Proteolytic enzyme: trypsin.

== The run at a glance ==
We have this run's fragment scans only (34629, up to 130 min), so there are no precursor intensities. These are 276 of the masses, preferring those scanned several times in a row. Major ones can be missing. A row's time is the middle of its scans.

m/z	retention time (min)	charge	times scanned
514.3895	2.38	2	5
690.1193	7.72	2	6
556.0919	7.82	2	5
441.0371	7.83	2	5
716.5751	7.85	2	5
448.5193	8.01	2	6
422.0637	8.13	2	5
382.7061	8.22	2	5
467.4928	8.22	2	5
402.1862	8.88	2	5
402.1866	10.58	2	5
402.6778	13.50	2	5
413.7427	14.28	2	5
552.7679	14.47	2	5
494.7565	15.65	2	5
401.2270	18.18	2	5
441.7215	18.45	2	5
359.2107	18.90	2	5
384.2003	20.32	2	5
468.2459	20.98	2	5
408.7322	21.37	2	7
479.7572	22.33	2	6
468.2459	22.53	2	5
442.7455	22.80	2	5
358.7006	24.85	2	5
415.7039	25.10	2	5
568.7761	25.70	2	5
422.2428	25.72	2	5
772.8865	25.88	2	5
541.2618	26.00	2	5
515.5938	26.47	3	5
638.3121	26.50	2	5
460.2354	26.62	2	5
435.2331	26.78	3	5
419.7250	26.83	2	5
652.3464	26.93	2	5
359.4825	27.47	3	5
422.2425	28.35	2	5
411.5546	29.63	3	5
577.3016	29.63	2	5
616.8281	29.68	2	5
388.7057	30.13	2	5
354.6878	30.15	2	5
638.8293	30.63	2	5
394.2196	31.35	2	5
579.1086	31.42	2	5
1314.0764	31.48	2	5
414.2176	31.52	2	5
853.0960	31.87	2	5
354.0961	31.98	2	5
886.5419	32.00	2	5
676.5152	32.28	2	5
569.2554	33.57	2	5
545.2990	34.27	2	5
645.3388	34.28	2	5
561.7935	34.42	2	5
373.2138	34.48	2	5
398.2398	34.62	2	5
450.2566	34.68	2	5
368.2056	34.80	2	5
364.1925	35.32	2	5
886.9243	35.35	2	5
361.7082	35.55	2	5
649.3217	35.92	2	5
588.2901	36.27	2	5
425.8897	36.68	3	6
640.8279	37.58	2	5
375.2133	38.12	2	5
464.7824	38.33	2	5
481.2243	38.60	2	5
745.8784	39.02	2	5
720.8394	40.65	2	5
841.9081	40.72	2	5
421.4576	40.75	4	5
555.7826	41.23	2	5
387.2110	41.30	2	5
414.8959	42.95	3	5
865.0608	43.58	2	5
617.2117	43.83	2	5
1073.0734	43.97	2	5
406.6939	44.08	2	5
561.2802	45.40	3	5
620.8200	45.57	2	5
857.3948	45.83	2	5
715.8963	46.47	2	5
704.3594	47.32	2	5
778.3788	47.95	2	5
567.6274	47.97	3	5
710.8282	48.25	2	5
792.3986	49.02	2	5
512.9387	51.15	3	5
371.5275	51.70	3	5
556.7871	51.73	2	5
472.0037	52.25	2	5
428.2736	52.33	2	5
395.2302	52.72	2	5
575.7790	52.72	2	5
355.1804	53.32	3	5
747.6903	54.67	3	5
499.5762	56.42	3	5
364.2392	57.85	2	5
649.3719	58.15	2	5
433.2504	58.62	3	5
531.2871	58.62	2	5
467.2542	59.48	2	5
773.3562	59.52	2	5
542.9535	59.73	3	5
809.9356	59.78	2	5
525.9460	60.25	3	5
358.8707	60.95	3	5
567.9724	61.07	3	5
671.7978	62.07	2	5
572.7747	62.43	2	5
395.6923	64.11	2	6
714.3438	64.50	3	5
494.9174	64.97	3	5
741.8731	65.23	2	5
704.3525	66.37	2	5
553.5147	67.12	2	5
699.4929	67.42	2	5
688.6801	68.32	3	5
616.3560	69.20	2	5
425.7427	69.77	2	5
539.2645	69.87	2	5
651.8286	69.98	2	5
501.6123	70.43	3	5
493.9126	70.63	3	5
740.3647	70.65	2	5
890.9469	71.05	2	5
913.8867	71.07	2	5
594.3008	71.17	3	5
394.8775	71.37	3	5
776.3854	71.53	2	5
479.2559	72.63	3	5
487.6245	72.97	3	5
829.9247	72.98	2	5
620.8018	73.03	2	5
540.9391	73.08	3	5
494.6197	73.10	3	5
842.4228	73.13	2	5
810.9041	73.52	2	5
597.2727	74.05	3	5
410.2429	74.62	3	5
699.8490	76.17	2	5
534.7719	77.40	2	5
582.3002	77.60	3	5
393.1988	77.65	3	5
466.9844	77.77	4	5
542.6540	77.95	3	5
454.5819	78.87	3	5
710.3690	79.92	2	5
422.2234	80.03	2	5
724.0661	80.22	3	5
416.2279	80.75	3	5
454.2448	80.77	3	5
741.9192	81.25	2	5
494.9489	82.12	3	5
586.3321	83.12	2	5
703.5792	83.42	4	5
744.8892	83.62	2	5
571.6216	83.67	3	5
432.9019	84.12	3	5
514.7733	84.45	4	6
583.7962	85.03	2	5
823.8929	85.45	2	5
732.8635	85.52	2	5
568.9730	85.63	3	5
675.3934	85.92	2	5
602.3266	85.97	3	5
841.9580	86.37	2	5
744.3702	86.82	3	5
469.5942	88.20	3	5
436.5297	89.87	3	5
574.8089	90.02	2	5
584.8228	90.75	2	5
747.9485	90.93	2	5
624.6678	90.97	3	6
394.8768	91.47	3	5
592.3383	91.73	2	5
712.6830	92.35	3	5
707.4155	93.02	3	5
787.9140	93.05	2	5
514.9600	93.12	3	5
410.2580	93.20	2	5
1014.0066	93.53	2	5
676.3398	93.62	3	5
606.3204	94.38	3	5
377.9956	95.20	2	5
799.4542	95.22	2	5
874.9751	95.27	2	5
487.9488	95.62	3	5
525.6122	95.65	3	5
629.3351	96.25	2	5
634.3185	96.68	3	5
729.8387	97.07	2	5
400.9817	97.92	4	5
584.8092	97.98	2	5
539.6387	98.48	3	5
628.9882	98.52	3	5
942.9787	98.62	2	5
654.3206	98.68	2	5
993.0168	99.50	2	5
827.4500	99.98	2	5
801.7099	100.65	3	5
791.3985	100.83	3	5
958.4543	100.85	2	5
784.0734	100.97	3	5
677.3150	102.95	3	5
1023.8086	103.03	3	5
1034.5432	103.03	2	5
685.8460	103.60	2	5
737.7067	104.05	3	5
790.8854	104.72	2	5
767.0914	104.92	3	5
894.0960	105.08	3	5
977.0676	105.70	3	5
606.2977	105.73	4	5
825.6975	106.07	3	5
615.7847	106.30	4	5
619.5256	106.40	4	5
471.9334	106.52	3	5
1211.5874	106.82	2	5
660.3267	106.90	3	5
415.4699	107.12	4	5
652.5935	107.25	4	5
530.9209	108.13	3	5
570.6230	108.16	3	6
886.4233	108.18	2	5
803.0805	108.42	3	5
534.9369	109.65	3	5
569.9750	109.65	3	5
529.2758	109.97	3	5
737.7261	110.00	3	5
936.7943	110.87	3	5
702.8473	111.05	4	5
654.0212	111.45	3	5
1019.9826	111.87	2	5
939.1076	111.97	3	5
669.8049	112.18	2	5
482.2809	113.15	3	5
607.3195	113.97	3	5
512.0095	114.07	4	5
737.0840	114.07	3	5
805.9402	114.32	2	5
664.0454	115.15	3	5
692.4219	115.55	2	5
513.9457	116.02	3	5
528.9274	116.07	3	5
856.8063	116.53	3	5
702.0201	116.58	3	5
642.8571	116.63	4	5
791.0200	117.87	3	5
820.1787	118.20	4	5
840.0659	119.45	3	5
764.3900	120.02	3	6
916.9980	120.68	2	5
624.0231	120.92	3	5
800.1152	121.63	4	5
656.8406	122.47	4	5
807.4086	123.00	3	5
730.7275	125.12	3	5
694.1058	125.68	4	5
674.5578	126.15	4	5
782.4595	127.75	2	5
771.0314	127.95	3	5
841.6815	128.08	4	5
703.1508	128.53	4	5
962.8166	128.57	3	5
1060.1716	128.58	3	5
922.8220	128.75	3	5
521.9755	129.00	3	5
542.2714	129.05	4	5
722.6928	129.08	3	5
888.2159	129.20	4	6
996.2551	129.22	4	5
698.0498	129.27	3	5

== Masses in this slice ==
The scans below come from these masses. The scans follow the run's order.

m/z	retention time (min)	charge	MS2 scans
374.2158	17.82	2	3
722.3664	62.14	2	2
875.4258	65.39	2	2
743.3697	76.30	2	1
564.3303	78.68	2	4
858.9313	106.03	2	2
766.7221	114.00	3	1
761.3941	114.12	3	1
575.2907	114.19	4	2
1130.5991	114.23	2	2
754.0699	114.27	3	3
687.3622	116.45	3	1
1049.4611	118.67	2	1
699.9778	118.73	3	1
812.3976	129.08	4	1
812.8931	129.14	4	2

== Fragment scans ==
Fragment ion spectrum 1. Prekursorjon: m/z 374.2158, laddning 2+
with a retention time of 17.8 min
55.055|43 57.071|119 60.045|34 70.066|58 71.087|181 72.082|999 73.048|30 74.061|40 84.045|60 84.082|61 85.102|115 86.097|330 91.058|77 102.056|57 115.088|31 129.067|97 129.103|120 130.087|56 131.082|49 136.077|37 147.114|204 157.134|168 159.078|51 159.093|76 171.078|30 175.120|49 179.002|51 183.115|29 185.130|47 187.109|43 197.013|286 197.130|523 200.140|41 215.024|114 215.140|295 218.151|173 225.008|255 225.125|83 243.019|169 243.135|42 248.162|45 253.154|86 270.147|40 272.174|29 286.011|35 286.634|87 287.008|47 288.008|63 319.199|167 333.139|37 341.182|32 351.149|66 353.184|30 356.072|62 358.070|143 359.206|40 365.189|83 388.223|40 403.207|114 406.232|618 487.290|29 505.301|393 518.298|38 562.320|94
Top candidate: EIVSTAK (confident, 99%)
Fragment assignments: {"60.045": "immonium S", "72.082": "immonium V", "74.061": "immonium T", "84.045": "immonium E-H2O", "84.082": "immonium K-NH3", "86.097": "immonium L/I", "102.056": "a(1)", "129.103": "y(1)-H2O", "130.087": "y(1)-NH3", "147.114": "y(1)", "187.109": "VS internal", "200.140": "y(2)-H2O", "215.140": "a(2)", "218.151": "y(2)", "225.125": "b(2)-H2O", "243.135": "b(2)", "253.154": "y(5) 2+", "319.199": "y(3)", "388.223": "y(4)-H2O", "406.232": "y(4)", "487.290": "y(5)-H2O", "505.301": "y(5)"}

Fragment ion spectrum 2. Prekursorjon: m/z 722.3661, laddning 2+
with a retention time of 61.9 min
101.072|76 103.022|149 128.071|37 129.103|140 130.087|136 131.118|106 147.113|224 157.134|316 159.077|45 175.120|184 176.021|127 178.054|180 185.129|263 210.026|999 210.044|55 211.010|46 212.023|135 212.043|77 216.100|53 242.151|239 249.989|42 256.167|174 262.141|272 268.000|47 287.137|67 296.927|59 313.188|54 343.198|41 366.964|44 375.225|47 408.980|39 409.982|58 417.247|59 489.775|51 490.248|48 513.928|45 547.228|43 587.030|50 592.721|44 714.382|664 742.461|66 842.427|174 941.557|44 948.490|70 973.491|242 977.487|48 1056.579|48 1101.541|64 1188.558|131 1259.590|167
Top candidate: AIASQMQPAEIER (confident, 99%)
Fragment assignments: {"101.072": "immonium Q", "157.134": "a(2)", "175.120": "y(1)", "185.129": "b(2)", "256.167": "b(3)", "287.137": "y(2)-NH3", "343.198": "b(4)", "417.247": "y(3)", "714.382": "y(6)", "842.427": "y(7)", "973.491": "y(8)", "1101.541": "y(9)", "1188.558": "y(10)", "1259.590": "y(11)"}

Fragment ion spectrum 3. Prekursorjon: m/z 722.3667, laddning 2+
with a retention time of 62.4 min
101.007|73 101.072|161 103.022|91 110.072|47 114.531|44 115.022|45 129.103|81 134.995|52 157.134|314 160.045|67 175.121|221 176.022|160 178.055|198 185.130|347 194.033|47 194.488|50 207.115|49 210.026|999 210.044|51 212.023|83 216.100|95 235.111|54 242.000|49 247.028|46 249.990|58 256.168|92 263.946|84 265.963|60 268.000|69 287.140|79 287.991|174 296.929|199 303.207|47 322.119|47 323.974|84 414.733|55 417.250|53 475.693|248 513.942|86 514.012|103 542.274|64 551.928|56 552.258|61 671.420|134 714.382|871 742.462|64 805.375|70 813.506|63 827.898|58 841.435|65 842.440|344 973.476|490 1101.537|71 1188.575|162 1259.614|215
The same precursor as scan 2 and at about the same time. Recurring here: that scan's y(1), y(3), y(6), y(7), y(8), y(9), y(10) and y(11).
Top candidate: AIASQMQPAEIER (confident, 99%)
Fragment assignments: {"101.072": "immonium Q", "157.134": "a(2)", "175.121": "y(1)", "185.130": "b(2)", "216.100": "SQ internal", "256.168": "b(3)", "287.140": "y(2)-NH3", "417.250": "y(3)", "542.274": "y(9)-H2O 2+", "714.382": "y(6)", "842.440": "y(7)", "973.476": "y(8)", "1101.537": "y(9)", "1188.575": "y(10)", "1259.614": "y(11)"}

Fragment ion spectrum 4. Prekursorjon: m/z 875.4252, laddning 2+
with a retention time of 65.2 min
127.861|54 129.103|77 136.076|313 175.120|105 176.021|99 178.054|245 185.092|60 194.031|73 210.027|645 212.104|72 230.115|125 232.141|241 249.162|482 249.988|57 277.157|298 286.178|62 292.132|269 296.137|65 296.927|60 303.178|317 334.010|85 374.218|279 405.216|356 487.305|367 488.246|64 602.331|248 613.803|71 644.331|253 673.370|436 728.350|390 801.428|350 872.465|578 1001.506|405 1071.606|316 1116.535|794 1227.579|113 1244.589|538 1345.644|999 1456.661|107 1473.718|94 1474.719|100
Top candidate: IYQTQDEAQADLAAGR (confident, 99%)
Fragment assignments: {"136.076": "immonium Y", "175.120": "y(1)", "212.104": "QT-H2O internal", "230.115": "QT internal", "232.141": "y(2)", "249.162": "a(2)", "277.157": "b(2)", "292.132": "YQ internal", "303.178": "y(3)", "374.218": "y(4)", "405.216": "b(3)", "487.305": "y(5)", "602.331": "y(6)", "613.803": "y(12)-H2O 2+", "673.370": "y(7)", "728.350": "y(14)-H2O 2+", "801.428": "y(8)", "872.465": "y(9)", "1001.506": "y(10)", "1116.535": "y(11)", "1227.579": "y(12)-NH3", "1244.589": "y(12)", "1345.644": "y(13)", "1473.718": "y(14)", "1474.719": "y(14) 13C"}

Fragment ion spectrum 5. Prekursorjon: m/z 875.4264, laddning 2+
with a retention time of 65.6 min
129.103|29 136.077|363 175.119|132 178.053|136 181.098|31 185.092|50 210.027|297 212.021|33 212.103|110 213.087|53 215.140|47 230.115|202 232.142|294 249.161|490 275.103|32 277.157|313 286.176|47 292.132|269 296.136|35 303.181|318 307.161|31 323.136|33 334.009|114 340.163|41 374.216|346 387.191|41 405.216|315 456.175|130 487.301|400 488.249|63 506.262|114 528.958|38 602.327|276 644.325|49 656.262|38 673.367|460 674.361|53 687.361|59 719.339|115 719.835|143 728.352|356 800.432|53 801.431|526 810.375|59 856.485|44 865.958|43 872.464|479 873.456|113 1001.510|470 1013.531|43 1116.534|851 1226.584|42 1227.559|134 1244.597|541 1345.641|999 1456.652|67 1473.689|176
Same precursor as scan 4 and at about the same time. Shared peaks include that scan's y(7), y(8), y(9), y(10), y(11), y(12), y(13) and y(14).
Top candidate: IYQTQDEAQADLAAGR (confident, 99%)
Fragment assignments: {"136.077": "immonium Y", "175.119": "y(1)", "212.103": "QT-H2O internal", "230.115": "QT internal", "232.142": "y(2)", "249.161": "a(2)", "277.157": "b(2)", "292.132": "YQ internal", "303.181": "y(3)", "374.216": "y(4)", "405.216": "b(3)", "487.301": "y(5)", "488.249": "b(4)-H2O", "506.262": "b(4)", "602.327": "y(6)", "673.367": "y(7)", "728.352": "y(14)-H2O 2+", "801.431": "y(8)", "810.375": "y(15)-NH3 2+", "872.464": "y(9)", "1001.510": "y(10)", "1116.534": "y(11)", "1226.584": "y(12)-H2O", "1227.559": "y(12)-NH3", "1244.597": "y(12)", "1345.641": "y(13)", "1473.689": "y(14)"}

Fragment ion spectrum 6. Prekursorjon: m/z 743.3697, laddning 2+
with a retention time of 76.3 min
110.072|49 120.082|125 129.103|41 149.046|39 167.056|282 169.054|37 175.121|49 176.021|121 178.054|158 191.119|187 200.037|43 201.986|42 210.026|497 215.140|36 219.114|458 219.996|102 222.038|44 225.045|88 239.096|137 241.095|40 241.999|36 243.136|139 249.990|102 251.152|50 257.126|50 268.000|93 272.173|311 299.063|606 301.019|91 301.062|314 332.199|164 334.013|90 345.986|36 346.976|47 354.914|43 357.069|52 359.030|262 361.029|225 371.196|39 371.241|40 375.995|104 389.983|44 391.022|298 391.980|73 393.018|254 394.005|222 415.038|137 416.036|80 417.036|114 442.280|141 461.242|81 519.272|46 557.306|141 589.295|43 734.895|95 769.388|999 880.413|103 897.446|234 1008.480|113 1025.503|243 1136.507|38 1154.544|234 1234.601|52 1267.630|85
Top candidate: AFLEQQPDDAVPR (confident, 99%)
Fragment assignments: {"120.082": "immonium F", "175.121": "y(1)", "191.119": "a(2)", "215.140": "LE-CO internal", "219.114": "b(2)", "243.136": "LE internal", "257.126": "QQ internal", "272.173": "y(2)", "332.199": "b(3)", "371.196": "LEQ internal", "371.241": "y(3)", "442.280": "y(4)", "461.242": "b(4)", "557.306": "y(5)", "589.295": "b(5)", "769.388": "y(7)", "880.413": "y(8)-NH3", "897.446": "y(8)", "1008.480": "y(9)-NH3", "1025.503": "y(9)", "1154.544": "y(10)", "1267.630": "y(11)"}

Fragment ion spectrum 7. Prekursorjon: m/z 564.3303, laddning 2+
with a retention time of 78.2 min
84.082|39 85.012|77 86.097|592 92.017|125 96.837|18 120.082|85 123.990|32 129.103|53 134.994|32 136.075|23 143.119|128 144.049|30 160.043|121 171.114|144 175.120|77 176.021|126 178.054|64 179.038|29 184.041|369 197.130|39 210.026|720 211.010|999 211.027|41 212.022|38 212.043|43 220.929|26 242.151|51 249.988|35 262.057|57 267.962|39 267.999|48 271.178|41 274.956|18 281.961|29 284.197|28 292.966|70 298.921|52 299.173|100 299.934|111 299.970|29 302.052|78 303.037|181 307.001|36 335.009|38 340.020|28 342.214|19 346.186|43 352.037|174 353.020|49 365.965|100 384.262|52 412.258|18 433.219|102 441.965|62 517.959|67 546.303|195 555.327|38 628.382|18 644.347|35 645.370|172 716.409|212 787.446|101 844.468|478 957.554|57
Top candidate: GLIGAAVLSGNR (confident, 99%)
Fragment assignments: {"86.097": "immonium L/I", "143.119": "a(2)", "171.114": "b(2)", "175.120": "y(1)", "242.151": "IGA internal", "284.197": "b(3)", "299.173": "GAAV internal", "346.186": "y(3)", "384.262": "a(5)", "412.258": "b(5)", "433.219": "y(4)", "546.303": "y(5)", "555.327": "parent-H2O 2+", "645.370": "y(6)", "716.409": "y(7)", "787.446": "y(8)", "844.468": "y(9)", "957.554": "y(10)"}

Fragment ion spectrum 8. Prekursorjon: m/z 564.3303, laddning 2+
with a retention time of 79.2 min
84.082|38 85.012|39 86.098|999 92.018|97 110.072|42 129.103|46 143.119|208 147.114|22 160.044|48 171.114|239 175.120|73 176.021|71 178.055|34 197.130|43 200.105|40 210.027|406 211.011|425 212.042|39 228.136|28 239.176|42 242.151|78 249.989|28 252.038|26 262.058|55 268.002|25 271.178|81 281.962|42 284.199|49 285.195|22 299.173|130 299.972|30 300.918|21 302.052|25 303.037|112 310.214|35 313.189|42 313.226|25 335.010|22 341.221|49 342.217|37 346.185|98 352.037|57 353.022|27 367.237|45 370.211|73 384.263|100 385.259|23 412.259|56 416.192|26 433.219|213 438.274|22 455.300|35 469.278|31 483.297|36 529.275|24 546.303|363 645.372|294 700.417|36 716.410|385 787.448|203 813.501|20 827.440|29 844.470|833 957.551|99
Same precursor as scan 7. The peaks in common include scan 7's y(3), y(4), y(5), y(6), y(7), y(8), y(9) and y(10).
Top candidate: GLIGAAVLSGNR (confident, 99%)
Fragment assignments: {"86.098": "immonium L/I", "143.119": "a(2)", "171.114": "b(2)", "175.120": "y(1)", "200.105": "GAA internal", "242.151": "IGA internal", "284.199": "b(3)", "299.173": "GAAV internal", "313.189": "IGAA internal", "313.226": "a(4)", "341.221": "b(4)", "346.185": "y(3)", "384.263": "a(5)", "412.259": "b(5)", "416.192": "y(4)-NH3", "433.219": "y(4)", "455.300": "a(6)", "483.297": "b(6)", "529.275": "y(5)-NH3", "546.303": "y(5)", "645.372": "y(6)", "716.410": "y(7)", "787.448": "y(8)", "827.440": "y(9)-NH3", "844.470": "y(9)", "957.551": "y(10)"}

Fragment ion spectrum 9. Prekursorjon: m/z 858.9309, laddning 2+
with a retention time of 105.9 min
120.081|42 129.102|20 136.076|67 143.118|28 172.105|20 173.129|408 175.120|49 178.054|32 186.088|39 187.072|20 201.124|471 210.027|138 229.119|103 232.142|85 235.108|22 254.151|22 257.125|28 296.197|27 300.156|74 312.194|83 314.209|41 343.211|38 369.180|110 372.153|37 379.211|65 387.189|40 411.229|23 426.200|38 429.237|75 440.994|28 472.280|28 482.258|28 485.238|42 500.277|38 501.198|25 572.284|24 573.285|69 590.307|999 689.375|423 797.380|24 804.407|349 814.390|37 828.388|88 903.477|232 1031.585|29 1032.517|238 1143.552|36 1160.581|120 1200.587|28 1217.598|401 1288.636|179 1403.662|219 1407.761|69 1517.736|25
Top candidate: SIIDAGQEVDVPNFGR (confident, 99%)
Fragment assignments: {"120.081": "immonium F", "173.129": "a(2)", "175.120": "y(1)", "186.088": "GQ internal", "187.072": "DA internal", "201.124": "b(2)", "229.119": "ID internal", "232.142": "y(2)", "257.125": "AGQ internal", "296.197": "b(3)-H2O", "300.156": "IDA internal", "314.209": "b(3)", "372.153": "DAGQ internal", "379.211": "y(3)", "411.229": "b(4)-H2O", "426.200": "DVPN internal", "429.237": "b(4)", "472.280": "a(5)", "500.277": "b(5)", "572.284": "y(10)-NH3 2+", "573.285": "y(5)-NH3", "590.307": "y(5)", "689.375": "y(6)", "797.380": "b(8)-NH3", "804.407": "y(7)", "903.477": "y(8)", "1032.517": "y(9)", "1143.552": "y(10)-NH3", "1160.581": "y(10)", "1217.598": "y(11)", "1288.636": "y(12)", "1403.662": "y(13)"}

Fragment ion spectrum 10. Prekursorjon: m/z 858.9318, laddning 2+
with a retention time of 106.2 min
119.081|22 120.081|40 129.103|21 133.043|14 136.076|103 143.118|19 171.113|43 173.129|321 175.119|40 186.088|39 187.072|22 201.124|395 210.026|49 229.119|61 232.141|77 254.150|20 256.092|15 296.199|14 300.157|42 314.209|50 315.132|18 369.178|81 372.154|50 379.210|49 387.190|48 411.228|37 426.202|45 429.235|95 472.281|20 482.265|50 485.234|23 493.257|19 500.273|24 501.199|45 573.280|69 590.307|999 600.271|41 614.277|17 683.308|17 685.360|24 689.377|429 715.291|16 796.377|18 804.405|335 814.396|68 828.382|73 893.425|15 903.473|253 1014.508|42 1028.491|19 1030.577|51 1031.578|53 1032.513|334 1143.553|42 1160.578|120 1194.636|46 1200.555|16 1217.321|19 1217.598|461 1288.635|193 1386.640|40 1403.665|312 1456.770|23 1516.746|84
The same precursor as scan 9 and at about the same time. The peaks in common include scan 9's y(6), y(7), y(8), y(9), y(10), y(11), y(12) and y(13).
Top candidate: SIIDAGQEVDVPNFGR (confident, 99%)
Fragment assignments: {"120.081": "immonium F", "173.129": "a(2)", "175.119": "y(1)", "186.088": "GQ internal", "187.072": "DA internal", "201.124": "b(2)", "229.119": "ID internal", "232.141": "y(2)", "296.199": "b(3)-H2O", "300.157": "IDA internal", "314.209": "b(3)", "315.132": "GQE internal", "372.154": "DAGQ internal", "379.210": "y(3)", "411.228": "b(4)-H2O", "426.202": "DVPN internal", "429.235": "b(4)", "472.281": "a(5)", "482.265": "b(5)-H2O", "493.257": "y(4)", "500.273": "b(5)", "573.280": "y(5)-NH3", "590.307": "y(5)", "685.360": "b(7)", "689.377": "y(6)", "796.377": "b(8)-H2O", "804.405": "y(7)", "814.396": "b(8)", "903.473": "y(8)", "1014.508": "y(9)-H2O", "1028.491": "b(10)", "1032.513": "y(9)", "1143.553": "y(10)-NH3", "1160.578": "y(10)", "1200.555": "y(11)-NH3", "1217.598": "y(11)", "1288.635": "y(12)", "1386.640": "y(13)-NH3", "1403.665": "y(13)", "1516.746": "y(14)"}

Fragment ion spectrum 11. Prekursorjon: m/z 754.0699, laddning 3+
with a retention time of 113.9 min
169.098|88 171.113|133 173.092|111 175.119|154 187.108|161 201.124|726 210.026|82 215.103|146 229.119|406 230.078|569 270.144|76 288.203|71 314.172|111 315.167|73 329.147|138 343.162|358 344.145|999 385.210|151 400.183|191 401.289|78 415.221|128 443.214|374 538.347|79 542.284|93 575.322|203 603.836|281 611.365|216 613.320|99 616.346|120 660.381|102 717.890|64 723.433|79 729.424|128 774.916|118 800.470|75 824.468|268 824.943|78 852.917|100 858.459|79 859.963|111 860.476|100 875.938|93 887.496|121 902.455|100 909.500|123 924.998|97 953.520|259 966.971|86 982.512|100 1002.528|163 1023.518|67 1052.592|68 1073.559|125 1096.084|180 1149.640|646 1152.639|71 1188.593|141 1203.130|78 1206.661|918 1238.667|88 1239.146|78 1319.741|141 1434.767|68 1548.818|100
Top candidate: DIDVVAVNDLGPVETNAHLLR (confident, 99%)
Fragment assignments: {"171.113": "VA internal", "175.119": "y(1)", "187.108": "DV-CO internal", "201.124": "a(2)", "215.103": "DV internal", "229.119": "b(2)", "230.078": "ND internal", "288.203": "y(2)", "314.172": "DVV internal", "329.147": "VND internal", "343.162": "NDL internal", "344.145": "b(3)", "385.210": "DVVA internal", "400.183": "AVND internal", "401.289": "y(3)", "415.221": "a(4)", "443.214": "b(4)", "538.347": "y(4)", "542.284": "b(5)", "575.322": "y(10) 2+", "603.836": "y(11) 2+", "613.320": "b(6)", "660.381": "y(12) 2+", "717.890": "y(13) 2+", "723.433": "y(6)", "774.916": "y(14) 2+", "824.468": "y(7)", "859.963": "y(16) 2+", "909.500": "y(17) 2+", "953.520": "y(8)", "1052.592": "y(9)", "1149.640": "y(10)", "1206.661": "y(11)", "1319.741": "y(12)", "1434.767": "y(13)", "1548.818": "y(14)"}

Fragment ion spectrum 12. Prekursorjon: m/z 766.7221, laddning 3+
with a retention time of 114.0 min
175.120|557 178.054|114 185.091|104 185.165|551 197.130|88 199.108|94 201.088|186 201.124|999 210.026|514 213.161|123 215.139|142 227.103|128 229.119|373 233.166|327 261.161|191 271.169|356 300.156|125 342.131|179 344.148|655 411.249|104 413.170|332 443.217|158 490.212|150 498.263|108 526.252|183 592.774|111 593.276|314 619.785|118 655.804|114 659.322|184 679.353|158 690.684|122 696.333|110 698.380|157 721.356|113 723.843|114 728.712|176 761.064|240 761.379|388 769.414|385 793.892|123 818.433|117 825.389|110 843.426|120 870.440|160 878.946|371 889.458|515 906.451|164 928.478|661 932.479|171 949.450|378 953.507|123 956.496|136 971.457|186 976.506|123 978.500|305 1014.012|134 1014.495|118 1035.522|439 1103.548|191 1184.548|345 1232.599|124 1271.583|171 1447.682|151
Top candidate: unknown

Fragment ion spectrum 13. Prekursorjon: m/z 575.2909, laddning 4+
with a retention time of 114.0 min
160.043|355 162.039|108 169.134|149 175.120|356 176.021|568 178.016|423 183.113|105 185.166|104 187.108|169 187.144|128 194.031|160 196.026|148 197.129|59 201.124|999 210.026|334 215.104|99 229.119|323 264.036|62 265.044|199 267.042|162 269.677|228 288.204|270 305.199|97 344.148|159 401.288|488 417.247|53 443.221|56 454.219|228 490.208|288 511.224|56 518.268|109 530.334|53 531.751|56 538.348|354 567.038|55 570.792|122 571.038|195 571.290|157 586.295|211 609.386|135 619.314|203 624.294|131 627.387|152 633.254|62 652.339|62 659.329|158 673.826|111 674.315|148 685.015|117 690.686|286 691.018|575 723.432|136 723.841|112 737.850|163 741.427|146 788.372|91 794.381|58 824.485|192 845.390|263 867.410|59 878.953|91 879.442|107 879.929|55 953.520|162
Compared with scan 11, this peptide measures about 37.95 Da heavier. The peaks in common include that scan's b(4), y(1), y(2), y(3), y(4), y(6), y(7) and y(8). Moved by the same mass, divided by the ion's charge: scan 11's y(16) 2+ to 878.953.
Top candidate: DIDVVAVNDLGPVETNAHLLR and a calcium ion in place of two protons (+37.947 Da), position not fixed by the fragments (probable, 90%)
Fragment assignments: {"169.134": "PV-CO internal", "175.120": "y(1)", "187.108": "DV-CO internal", "197.129": "PV internal", "201.124": "a(2)", "215.104": "DV internal", "229.119": "b(2)", "269.677": "y(4) 2+", "288.204": "y(2)", "305.199": "y(5) 2+", "344.148": "b(3)", "401.288": "y(3)", "443.221": "b(4)", "518.268": "y(19) 4+", "538.348": "y(4)", "570.792": "parent-H2O 4+", "571.038": "parent-NH3 4+", "571.290": "parent-NH3 4+ 13C", "586.295": "y(16) 3+", "609.386": "y(5)", "619.314": "y(17) 3+", "652.339": "y(18) 3+", "690.686": "y(19) 3+", "691.018": "y(19) 3+ 13C", "723.432": "y(6)", "824.485": "y(7)", "878.953": "y(16) 2+", "953.520": "y(8)"}

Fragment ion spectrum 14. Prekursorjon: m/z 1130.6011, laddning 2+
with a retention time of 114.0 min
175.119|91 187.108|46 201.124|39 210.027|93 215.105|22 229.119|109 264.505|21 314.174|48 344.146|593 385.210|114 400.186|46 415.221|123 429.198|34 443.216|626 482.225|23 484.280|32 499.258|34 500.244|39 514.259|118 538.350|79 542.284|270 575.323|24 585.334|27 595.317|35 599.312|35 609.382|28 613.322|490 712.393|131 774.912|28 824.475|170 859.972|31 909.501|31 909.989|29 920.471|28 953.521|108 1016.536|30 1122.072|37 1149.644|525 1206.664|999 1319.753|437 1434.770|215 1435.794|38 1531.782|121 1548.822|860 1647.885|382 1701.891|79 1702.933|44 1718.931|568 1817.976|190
Same neutral mass as scan 11, at another charge and at about the same time. Shared peaks include that scan's y(10) 2+, y(11), y(12), y(13), y(14), y(14) 2+, y(16) 2+ and y(17) 2+.
Top candidate: DIDVVAVNDLGPVETNAHLLR (confident, 99%)
Fragment assignments: {"175.119": "y(1)", "187.108": "DV-CO internal", "201.124": "a(2)", "215.105": "DV internal", "229.119": "b(2)", "314.174": "DVV internal", "344.146": "b(3)", "385.210": "DVVA internal", "400.186": "AVND internal", "415.221": "a(4)", "443.216": "b(4)", "538.350": "y(4)", "542.284": "b(5)", "575.323": "y(10) 2+", "595.317": "b(6)-H2O", "609.382": "y(5)", "613.322": "b(6)", "712.393": "b(7)", "774.912": "y(14) 2+", "824.475": "y(7)", "859.972": "y(16) 2+", "909.501": "y(17) 2+", "953.521": "y(8)", "1016.536": "y(19) 2+", "1149.644": "y(10)", "1206.664": "y(11)", "1319.753": "y(12)", "1434.770": "y(13)", "1531.782": "y(14)-NH3", "1548.822": "y(14)", "1647.885": "y(15)", "1701.891": "y(16)-NH3", "1718.931": "y(16)", "1817.976": "y(17)"}

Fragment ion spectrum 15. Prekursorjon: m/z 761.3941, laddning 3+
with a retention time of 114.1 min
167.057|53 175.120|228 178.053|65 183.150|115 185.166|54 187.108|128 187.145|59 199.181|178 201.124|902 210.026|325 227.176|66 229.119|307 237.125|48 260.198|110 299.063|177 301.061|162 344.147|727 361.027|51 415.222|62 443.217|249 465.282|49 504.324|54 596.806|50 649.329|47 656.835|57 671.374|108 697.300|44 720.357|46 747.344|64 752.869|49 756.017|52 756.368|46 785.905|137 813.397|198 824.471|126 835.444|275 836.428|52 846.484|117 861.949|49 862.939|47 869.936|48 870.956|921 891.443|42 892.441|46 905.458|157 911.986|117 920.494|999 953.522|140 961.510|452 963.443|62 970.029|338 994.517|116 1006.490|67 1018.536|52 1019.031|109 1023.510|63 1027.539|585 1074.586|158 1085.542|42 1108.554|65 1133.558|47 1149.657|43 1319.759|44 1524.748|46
Against scan 11, this peptide measures about 21.97 Da heavier. The peaks in common include scan 11's b(2), b(3), b(4), y(1), y(7), y(8) and y(12). Shifted by that mass, divided by the ion's charge: that scan's y(14) 2+ to 785.905, y(16) 2+ to 870.956, y(17) 2+ to 920.494.
Top candidate: DIDVVAVNDLGPVETNAHLLR with a sodium ion in place of a proton (+21.982 Da) (unlocalised) (probable, 90%)
Fragment assignments: {"175.120": "y(1)", "199.181": "LL-CO internal", "201.124": "a(2)", "227.176": "LL internal", "229.119": "b(2)", "344.147": "b(3)", "415.222": "a(4)", "443.217": "b(4)", "785.905": "y(14) 2+", "824.471": "y(7)", "835.444": "y(15) 2+", "861.949": "y(16)-H2O 2+", "870.956": "y(16) 2+", "911.986": "y(17)-NH3 2+", "920.494": "y(17) 2+", "953.522": "y(8)", "961.510": "y(18)-NH3 2+", "963.443": "b(9)", "970.029": "y(18) 2+", "1018.536": "y(19)-H2O 2+", "1019.031": "y(19)-NH3 2+", "1027.539": "y(19) 2+", "1133.558": "b(11)", "1319.759": "y(12)"}

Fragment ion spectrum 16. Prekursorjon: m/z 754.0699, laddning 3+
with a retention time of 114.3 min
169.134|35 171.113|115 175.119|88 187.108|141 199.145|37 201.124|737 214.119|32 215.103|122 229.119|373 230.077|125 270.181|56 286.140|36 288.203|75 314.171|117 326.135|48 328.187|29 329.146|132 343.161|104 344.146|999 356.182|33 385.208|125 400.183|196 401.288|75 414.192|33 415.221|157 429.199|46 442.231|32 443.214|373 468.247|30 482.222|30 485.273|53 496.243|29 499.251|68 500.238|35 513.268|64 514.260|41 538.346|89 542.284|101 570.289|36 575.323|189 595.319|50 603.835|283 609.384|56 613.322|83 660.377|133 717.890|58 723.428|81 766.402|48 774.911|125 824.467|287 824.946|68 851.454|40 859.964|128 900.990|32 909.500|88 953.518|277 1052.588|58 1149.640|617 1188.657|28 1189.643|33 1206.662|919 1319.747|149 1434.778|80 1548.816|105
The same precursor as scan 11 and at about the same time. Recurring here: scan 11's y(12), y(12) 2+, y(13), y(13) 2+, y(14), y(14) 2+, y(16) 2+ and y(17) 2+.
Top candidate: DIDVVAVNDLGPVETNAHLLR (confident, 99%)
Fragment assignments: {"171.113": "VA internal", "175.119": "y(1)", "187.108": "DV-CO internal", "199.145": "VV internal", "201.124": "a(2)", "214.119": "VN internal", "215.103": "DV internal", "229.119": "b(2)", "230.077": "ND internal", "270.181": "VVA internal", "286.140": "DLG internal", "288.203": "y(2)", "314.171": "DVV internal", "326.135": "b(3)-H2O", "328.187": "IDV internal", "329.146": "VND internal", "343.161": "NDL internal", "344.146": "b(3)", "385.208": "DVVA internal", "400.183": "AVND internal", "401.288": "y(3)", "415.221": "a(4)", "442.231": "VNDL internal", "443.214": "b(4)", "538.346": "y(4)", "542.284": "b(5)", "575.323": "y(10) 2+", "603.835": "y(11) 2+", "609.384": "y(5)", "613.322": "b(6)", "660.377": "y(12) 2+", "717.890": "y(13) 2+", "723.428": "y(6)", "766.402": "y(14)-NH3 2+", "774.911": "y(14) 2+", "824.467": "y(7)", "851.454": "y(16)-NH3 2+", "859.964": "y(16) 2+", "900.990": "y(17)-NH3 2+", "909.500": "y(17) 2+", "953.518": "y(8)", "1052.588": "y(9)", "1149.640": "y(10)", "1188.657": "y(11)-H2O", "1189.643": "y(11)-NH3", "1206.662": "y(11)", "1319.747": "y(12)", "1434.778": "y(13)", "1548.816": "y(14)"}

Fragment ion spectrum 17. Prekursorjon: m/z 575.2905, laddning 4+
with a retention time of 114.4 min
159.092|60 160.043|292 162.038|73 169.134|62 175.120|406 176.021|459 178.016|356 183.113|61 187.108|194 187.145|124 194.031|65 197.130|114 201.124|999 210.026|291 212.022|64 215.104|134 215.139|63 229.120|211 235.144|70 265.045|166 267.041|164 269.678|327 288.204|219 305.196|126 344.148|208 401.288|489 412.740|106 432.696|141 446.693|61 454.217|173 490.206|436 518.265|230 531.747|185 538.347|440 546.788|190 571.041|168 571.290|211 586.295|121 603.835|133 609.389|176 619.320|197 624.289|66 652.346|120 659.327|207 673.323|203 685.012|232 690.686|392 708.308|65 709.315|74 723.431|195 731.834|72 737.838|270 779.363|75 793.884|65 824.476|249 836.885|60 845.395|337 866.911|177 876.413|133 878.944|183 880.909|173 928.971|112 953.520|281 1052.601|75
The same precursor as scan 13 and at about the same time. Shared peaks include scan 13's y(7), y(8), y(16) 2+, y(16) 3+, y(17) 3+, y(18) 3+, y(19) 3+ and y(19) 4+.
Top candidate: DIDVVAVNDLGPVETNAHLLR and a calcium ion in place of two protons (+37.947 Da), position not fixed by the fragments (probable, 90%)
Fragment assignments: {"169.134": "PV-CO internal", "175.120": "y(1)", "187.108": "DV-CO internal", "197.130": "PV internal", "201.124": "a(2)", "215.104": "DV internal", "229.120": "b(2)", "269.678": "y(4) 2+", "288.204": "y(2)", "305.196": "y(5) 2+", "344.148": "b(3)", "401.288": "y(3)", "412.740": "y(7) 2+", "518.265": "y(19) 4+", "538.347": "y(4)", "571.041": "parent-NH3 4+", "571.290": "parent-NH3 4+ 13C", "586.295": "y(16) 3+", "603.835": "y(11) 2+", "609.389": "y(5)", "619.320": "y(17) 3+", "652.346": "y(18) 3+", "690.686": "y(19) 3+", "723.431": "y(6)", "793.884": "y(14) 2+", "824.476": "y(7)", "878.944": "y(16) 2+", "953.520": "y(8)", "1052.601": "y(9)"}

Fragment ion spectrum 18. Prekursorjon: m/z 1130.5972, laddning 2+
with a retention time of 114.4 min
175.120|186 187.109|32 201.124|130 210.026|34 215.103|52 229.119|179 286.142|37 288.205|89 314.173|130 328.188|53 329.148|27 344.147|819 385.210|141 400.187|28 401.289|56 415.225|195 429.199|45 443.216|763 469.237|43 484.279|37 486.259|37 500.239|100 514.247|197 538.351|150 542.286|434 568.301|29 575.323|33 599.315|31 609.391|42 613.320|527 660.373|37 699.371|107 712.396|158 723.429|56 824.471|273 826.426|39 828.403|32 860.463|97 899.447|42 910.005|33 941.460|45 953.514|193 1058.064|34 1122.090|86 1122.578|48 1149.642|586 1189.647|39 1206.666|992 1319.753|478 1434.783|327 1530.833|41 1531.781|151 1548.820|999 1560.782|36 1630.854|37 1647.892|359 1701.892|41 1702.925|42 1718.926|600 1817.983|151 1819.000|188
The same precursor as scan 14 and at about the same time. Recurring here: scan 14's y(10) 2+, y(11), y(12), y(13), y(14), y(15), y(16) and y(17).
Top candidate: DIDVVAVNDLGPVETNAHLLR (confident, 99%)
Fragment assignments: {"175.120": "y(1)", "187.109": "DV-CO internal", "201.124": "a(2)", "215.103": "DV internal", "229.119": "b(2)", "286.142": "DLG internal", "288.205": "y(2)", "314.173": "DVV internal", "328.188": "IDV internal", "329.148": "VND internal", "344.147": "b(3)", "385.210": "DVVA internal", "400.187": "AVND internal", "401.289": "y(3)", "443.216": "b(4)", "538.351": "y(4)", "542.286": "b(5)", "575.323": "y(10) 2+", "609.391": "y(5)", "613.320": "b(6)", "660.373": "y(12) 2+", "712.396": "b(7)", "723.429": "y(6)", "824.471": "y(7)", "826.426": "b(8)", "941.460": "b(9)", "953.514": "y(8)", "1122.090": "parent-NH3 2+", "1149.642": "y(10)", "1189.647": "y(11)-NH3", "1206.666": "y(11)", "1319.753": "y(12)", "1434.783": "y(13)", "1530.833": "y(14)-H2O", "1531.781": "y(14)-NH3", "1548.820": "y(14)", "1630.854": "y(15)-NH3", "1647.892": "y(15)", "1701.892": "y(16)-NH3", "1718.926": "y(16)", "1817.983": "y(17)", "1819.000": "y(17) 13C"}

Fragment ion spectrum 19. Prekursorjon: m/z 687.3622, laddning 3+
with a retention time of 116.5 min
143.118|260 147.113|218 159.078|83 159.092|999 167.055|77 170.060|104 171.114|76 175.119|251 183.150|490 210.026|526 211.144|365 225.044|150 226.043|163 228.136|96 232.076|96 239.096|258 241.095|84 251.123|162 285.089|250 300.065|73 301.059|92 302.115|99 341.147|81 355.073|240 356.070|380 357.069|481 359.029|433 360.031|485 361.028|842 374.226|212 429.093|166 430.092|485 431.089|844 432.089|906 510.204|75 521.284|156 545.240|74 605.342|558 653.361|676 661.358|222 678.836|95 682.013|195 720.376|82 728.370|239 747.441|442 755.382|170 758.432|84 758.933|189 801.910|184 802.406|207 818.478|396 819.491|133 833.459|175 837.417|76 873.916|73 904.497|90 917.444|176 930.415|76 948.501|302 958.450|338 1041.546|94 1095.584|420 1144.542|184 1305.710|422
Top candidate: WDGSVPLPIFSTVAEGKEK (probable, 90%)
Fragment assignments: {"147.113": "y(1)", "159.092": "immonium W", "302.115": "b(2)", "545.240": "b(5)", "653.361": "y(12) 2+", "661.358": "y(6)", "755.382": "b(7)", "758.432": "y(14) 2+", "948.501": "y(9)", "1095.584": "y(10)", "1305.710": "y(12)"}

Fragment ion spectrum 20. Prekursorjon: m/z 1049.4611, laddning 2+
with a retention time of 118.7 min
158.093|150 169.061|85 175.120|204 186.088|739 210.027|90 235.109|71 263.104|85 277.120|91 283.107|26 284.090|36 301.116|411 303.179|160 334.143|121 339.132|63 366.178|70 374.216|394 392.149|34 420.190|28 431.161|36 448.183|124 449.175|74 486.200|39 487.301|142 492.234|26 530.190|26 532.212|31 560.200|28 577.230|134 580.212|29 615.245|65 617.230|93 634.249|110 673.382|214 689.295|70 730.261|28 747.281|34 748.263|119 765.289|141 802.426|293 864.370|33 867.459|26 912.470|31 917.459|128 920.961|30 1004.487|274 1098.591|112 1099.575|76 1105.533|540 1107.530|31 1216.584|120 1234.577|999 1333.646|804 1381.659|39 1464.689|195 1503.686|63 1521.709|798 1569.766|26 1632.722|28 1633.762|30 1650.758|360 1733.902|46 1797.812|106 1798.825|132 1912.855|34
Top candidate: NADFEGMVETSDEWIAQR (confident, 99%)
Fragment assignments: {"158.093": "a(2)", "169.061": "b(2)-NH3", "175.120": "y(1)", "186.088": "b(2)", "235.109": "DF-CO internal", "263.104": "DF internal", "277.120": "FE internal", "283.107": "b(3)-H2O", "284.090": "b(3)-NH3", "301.116": "b(3)", "303.179": "y(2)", "334.143": "ADF internal", "374.216": "y(3)", "392.149": "DFE internal", "420.190": "a(4)", "431.161": "b(4)-NH3", "448.183": "b(4)", "487.301": "y(4)", "560.200": "b(5)-NH3", "577.230": "b(5)", "617.230": "b(6)-NH3", "634.249": "b(6)", "673.382": "y(5)", "747.281": "b(7)-H2O", "748.263": "b(7)-NH3", "765.289": "b(7)", "802.426": "y(6)", "864.370": "b(8)", "917.459": "y(7)", "1004.487": "y(8)", "1105.533": "y(9)", "1234.577": "y(10)", "1333.646": "y(11)", "1464.689": "y(12)", "1503.686": "y(13)-H2O", "1521.709": "y(13)", "1650.758": "y(14)", "1797.812": "y(15)", "1798.825": "y(15) 13C", "1912.855": "y(16)"}

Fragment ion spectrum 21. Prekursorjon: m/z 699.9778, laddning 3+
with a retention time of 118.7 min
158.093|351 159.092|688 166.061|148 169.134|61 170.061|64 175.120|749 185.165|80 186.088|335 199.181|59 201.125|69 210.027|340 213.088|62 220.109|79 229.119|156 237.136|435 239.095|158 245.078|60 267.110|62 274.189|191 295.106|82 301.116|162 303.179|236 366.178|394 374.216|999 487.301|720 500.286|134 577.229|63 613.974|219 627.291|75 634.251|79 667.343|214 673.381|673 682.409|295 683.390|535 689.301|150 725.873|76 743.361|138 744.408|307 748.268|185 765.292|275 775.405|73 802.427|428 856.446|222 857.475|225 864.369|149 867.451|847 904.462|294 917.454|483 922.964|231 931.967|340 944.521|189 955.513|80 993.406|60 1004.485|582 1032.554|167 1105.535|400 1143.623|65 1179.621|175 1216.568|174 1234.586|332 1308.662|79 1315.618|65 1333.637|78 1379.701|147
Same neutral mass as scan 20, in a different charge state and at about the same time. Recurring here: scan 20's y(4), y(5), y(6), y(7), y(8), y(9), y(10) and y(11).
Top candidate: NADFEGMVETSDEWIAQR (confident, 99%)
Fragment assignments: {"158.093": "a(2)", "159.092": "immonium W", "175.120": "y(1)", "186.088": "b(2)", "201.125": "VE-CO internal", "229.119": "VE internal", "245.078": "DE internal", "301.116": "b(3)", "303.179": "y(2)", "374.216": "y(3)", "487.301": "y(4)", "577.229": "b(5)", "634.251": "b(6)", "673.381": "y(5)", "748.268": "b(7)-NH3", "765.292": "b(7)", "802.427": "y(6)", "864.369": "b(8)", "917.454": "y(7)", "993.406": "b(9)", "1004.485": "y(8)", "1105.535": "y(9)", "1216.568": "y(10)-H2O", "1234.586": "y(10)", "1333.637": "y(11)"}
Probable co-eluting peptide: VHEPSVAAEFKEQFPEVR (3+, m/z 700.35): b(2) 237.136, y(2) 274.189, b(3) 366.178, y(4) 500.286, y(7) 904.462, y(8) 1032.554, y(9) 1179.621, y(10) 1308.662, y(11) 1379.701

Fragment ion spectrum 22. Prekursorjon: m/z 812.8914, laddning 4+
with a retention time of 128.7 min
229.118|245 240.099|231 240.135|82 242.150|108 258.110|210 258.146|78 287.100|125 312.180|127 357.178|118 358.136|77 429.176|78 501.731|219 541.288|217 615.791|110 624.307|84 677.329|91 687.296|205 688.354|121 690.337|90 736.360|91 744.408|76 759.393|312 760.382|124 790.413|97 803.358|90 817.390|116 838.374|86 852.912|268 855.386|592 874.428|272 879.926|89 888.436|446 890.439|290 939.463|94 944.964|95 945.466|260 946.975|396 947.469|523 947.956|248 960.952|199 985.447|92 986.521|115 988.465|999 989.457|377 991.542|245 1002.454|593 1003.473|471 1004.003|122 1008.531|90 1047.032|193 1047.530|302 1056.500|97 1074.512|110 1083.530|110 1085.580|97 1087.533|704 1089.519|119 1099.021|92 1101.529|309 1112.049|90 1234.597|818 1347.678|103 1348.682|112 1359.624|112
Top candidate: AEEKNDPAFVEQLAANGDIFVNDAFSAAHR as its M+2 isotope (probable, 95%)
Fragment assignments: {"229.118": "VE internal", "240.099": "EQ-H2O internal", "240.135": "EK-H2O internal", "242.150": "QL internal", "258.110": "EQ internal", "258.146": "EK internal", "287.100": "NGD internal", "312.180": "y(2)", "357.178": "VEQ internal", "358.136": "ANGD internal", "501.731": "b(9) 2+", "541.288": "y(5)", "615.791": "b(11) 2+", "687.296": "b(6)", "688.354": "y(6)", "736.360": "b(13) 2+", "759.393": "y(7)", "760.382": "y(14) 2+", "817.390": "y(15) 2+", "838.374": "b(8)-NH3", "852.912": "y(16) 2+", "855.386": "b(8)", "874.428": "y(8)", "879.926": "y(17)-NH3 2+", "888.436": "y(17) 2+", "944.964": "y(18) 2+", "945.466": "y(18) 2+ 13C", "988.465": "y(9)", "1002.454": "b(9)", "1083.530": "b(10)-H2O", "1087.533": "y(10)", "1101.529": "b(10)", "1234.597": "y(11)", "1347.678": "y(12)", "1348.682": "y(12) 13C"}

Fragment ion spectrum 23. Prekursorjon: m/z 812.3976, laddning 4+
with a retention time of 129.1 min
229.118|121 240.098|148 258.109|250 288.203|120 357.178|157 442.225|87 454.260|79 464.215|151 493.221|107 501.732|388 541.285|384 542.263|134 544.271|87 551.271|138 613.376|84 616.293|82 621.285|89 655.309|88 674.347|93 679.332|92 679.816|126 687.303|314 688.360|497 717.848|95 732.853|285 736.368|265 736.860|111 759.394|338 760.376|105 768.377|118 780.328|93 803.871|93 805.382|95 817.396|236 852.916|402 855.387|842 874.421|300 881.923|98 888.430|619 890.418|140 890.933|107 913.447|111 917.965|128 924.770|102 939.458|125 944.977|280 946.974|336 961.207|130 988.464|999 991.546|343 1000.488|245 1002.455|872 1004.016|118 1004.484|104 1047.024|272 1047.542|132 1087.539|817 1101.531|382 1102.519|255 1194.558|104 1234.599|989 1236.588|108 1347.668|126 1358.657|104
Top candidate: AEEKNDPAFVEQLAANGDIFVNDAFSAAHR (probable, 90%)
Fragment assignments: {"229.118": "VE internal", "240.098": "EQ-H2O internal", "258.109": "EQ internal", "357.178": "VEQ internal", "454.260": "y(4)", "493.221": "b(9)-NH3 2+", "501.732": "b(9) 2+", "541.285": "y(5)", "542.263": "b(10)-H2O 2+", "544.271": "y(10) 2+", "551.271": "b(10) 2+", "674.347": "y(12) 2+", "679.816": "b(12) 2+", "687.303": "b(6)", "688.360": "y(6)", "736.368": "b(13) 2+", "759.394": "y(7)", "760.376": "y(14) 2+", "817.396": "y(15) 2+", "852.916": "y(16) 2+", "855.387": "b(8)", "874.421": "y(8)", "888.430": "y(17) 2+", "944.977": "y(18) 2+", "988.464": "y(9)", "1000.488": "y(19)-NH3 2+", "1002.455": "b(9)", "1087.539": "y(10)", "1101.531": "b(10)", "1234.599": "y(11)", "1347.668": "y(12)", "1358.657": "b(12)"}

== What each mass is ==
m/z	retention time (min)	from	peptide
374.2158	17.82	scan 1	EIVSTAK
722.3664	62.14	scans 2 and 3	AIASQMQPAEIER
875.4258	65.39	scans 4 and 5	IYQTQDEAQADLAAGR
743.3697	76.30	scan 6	AFLEQQPDDAVPR
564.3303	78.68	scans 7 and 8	GLIGAAVLSGNR
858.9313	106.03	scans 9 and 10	SIIDAGQEVDVPNFGR
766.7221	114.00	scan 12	no label
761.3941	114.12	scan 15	DIDVVAVNDLGPVETNAHLLR with a sodium ion in place of a proton (+21.982 Da); the site is not settled
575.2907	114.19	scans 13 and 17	DIDVVAVNDLGPVETNAHLLR, carrying a calcium ion in place of two protons (+37.947 Da) at an undetermined site
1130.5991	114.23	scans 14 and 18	DIDVVAVNDLGPVETNAHLLR
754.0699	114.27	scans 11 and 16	DIDVVAVNDLGPVETNAHLLR
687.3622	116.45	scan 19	WDGSVPLPIFSTVAEGKEK
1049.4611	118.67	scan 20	NADFEGMVETSDEWIAQR
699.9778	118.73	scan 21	NADFEGMVETSDEWIAQR
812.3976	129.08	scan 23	AEEKNDPAFVEQLAANGDIFVNDAFSAAHR
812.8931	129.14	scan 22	AEEKNDPAFVEQLAANGDIFVNDAFSAAHR as its M+2 isotope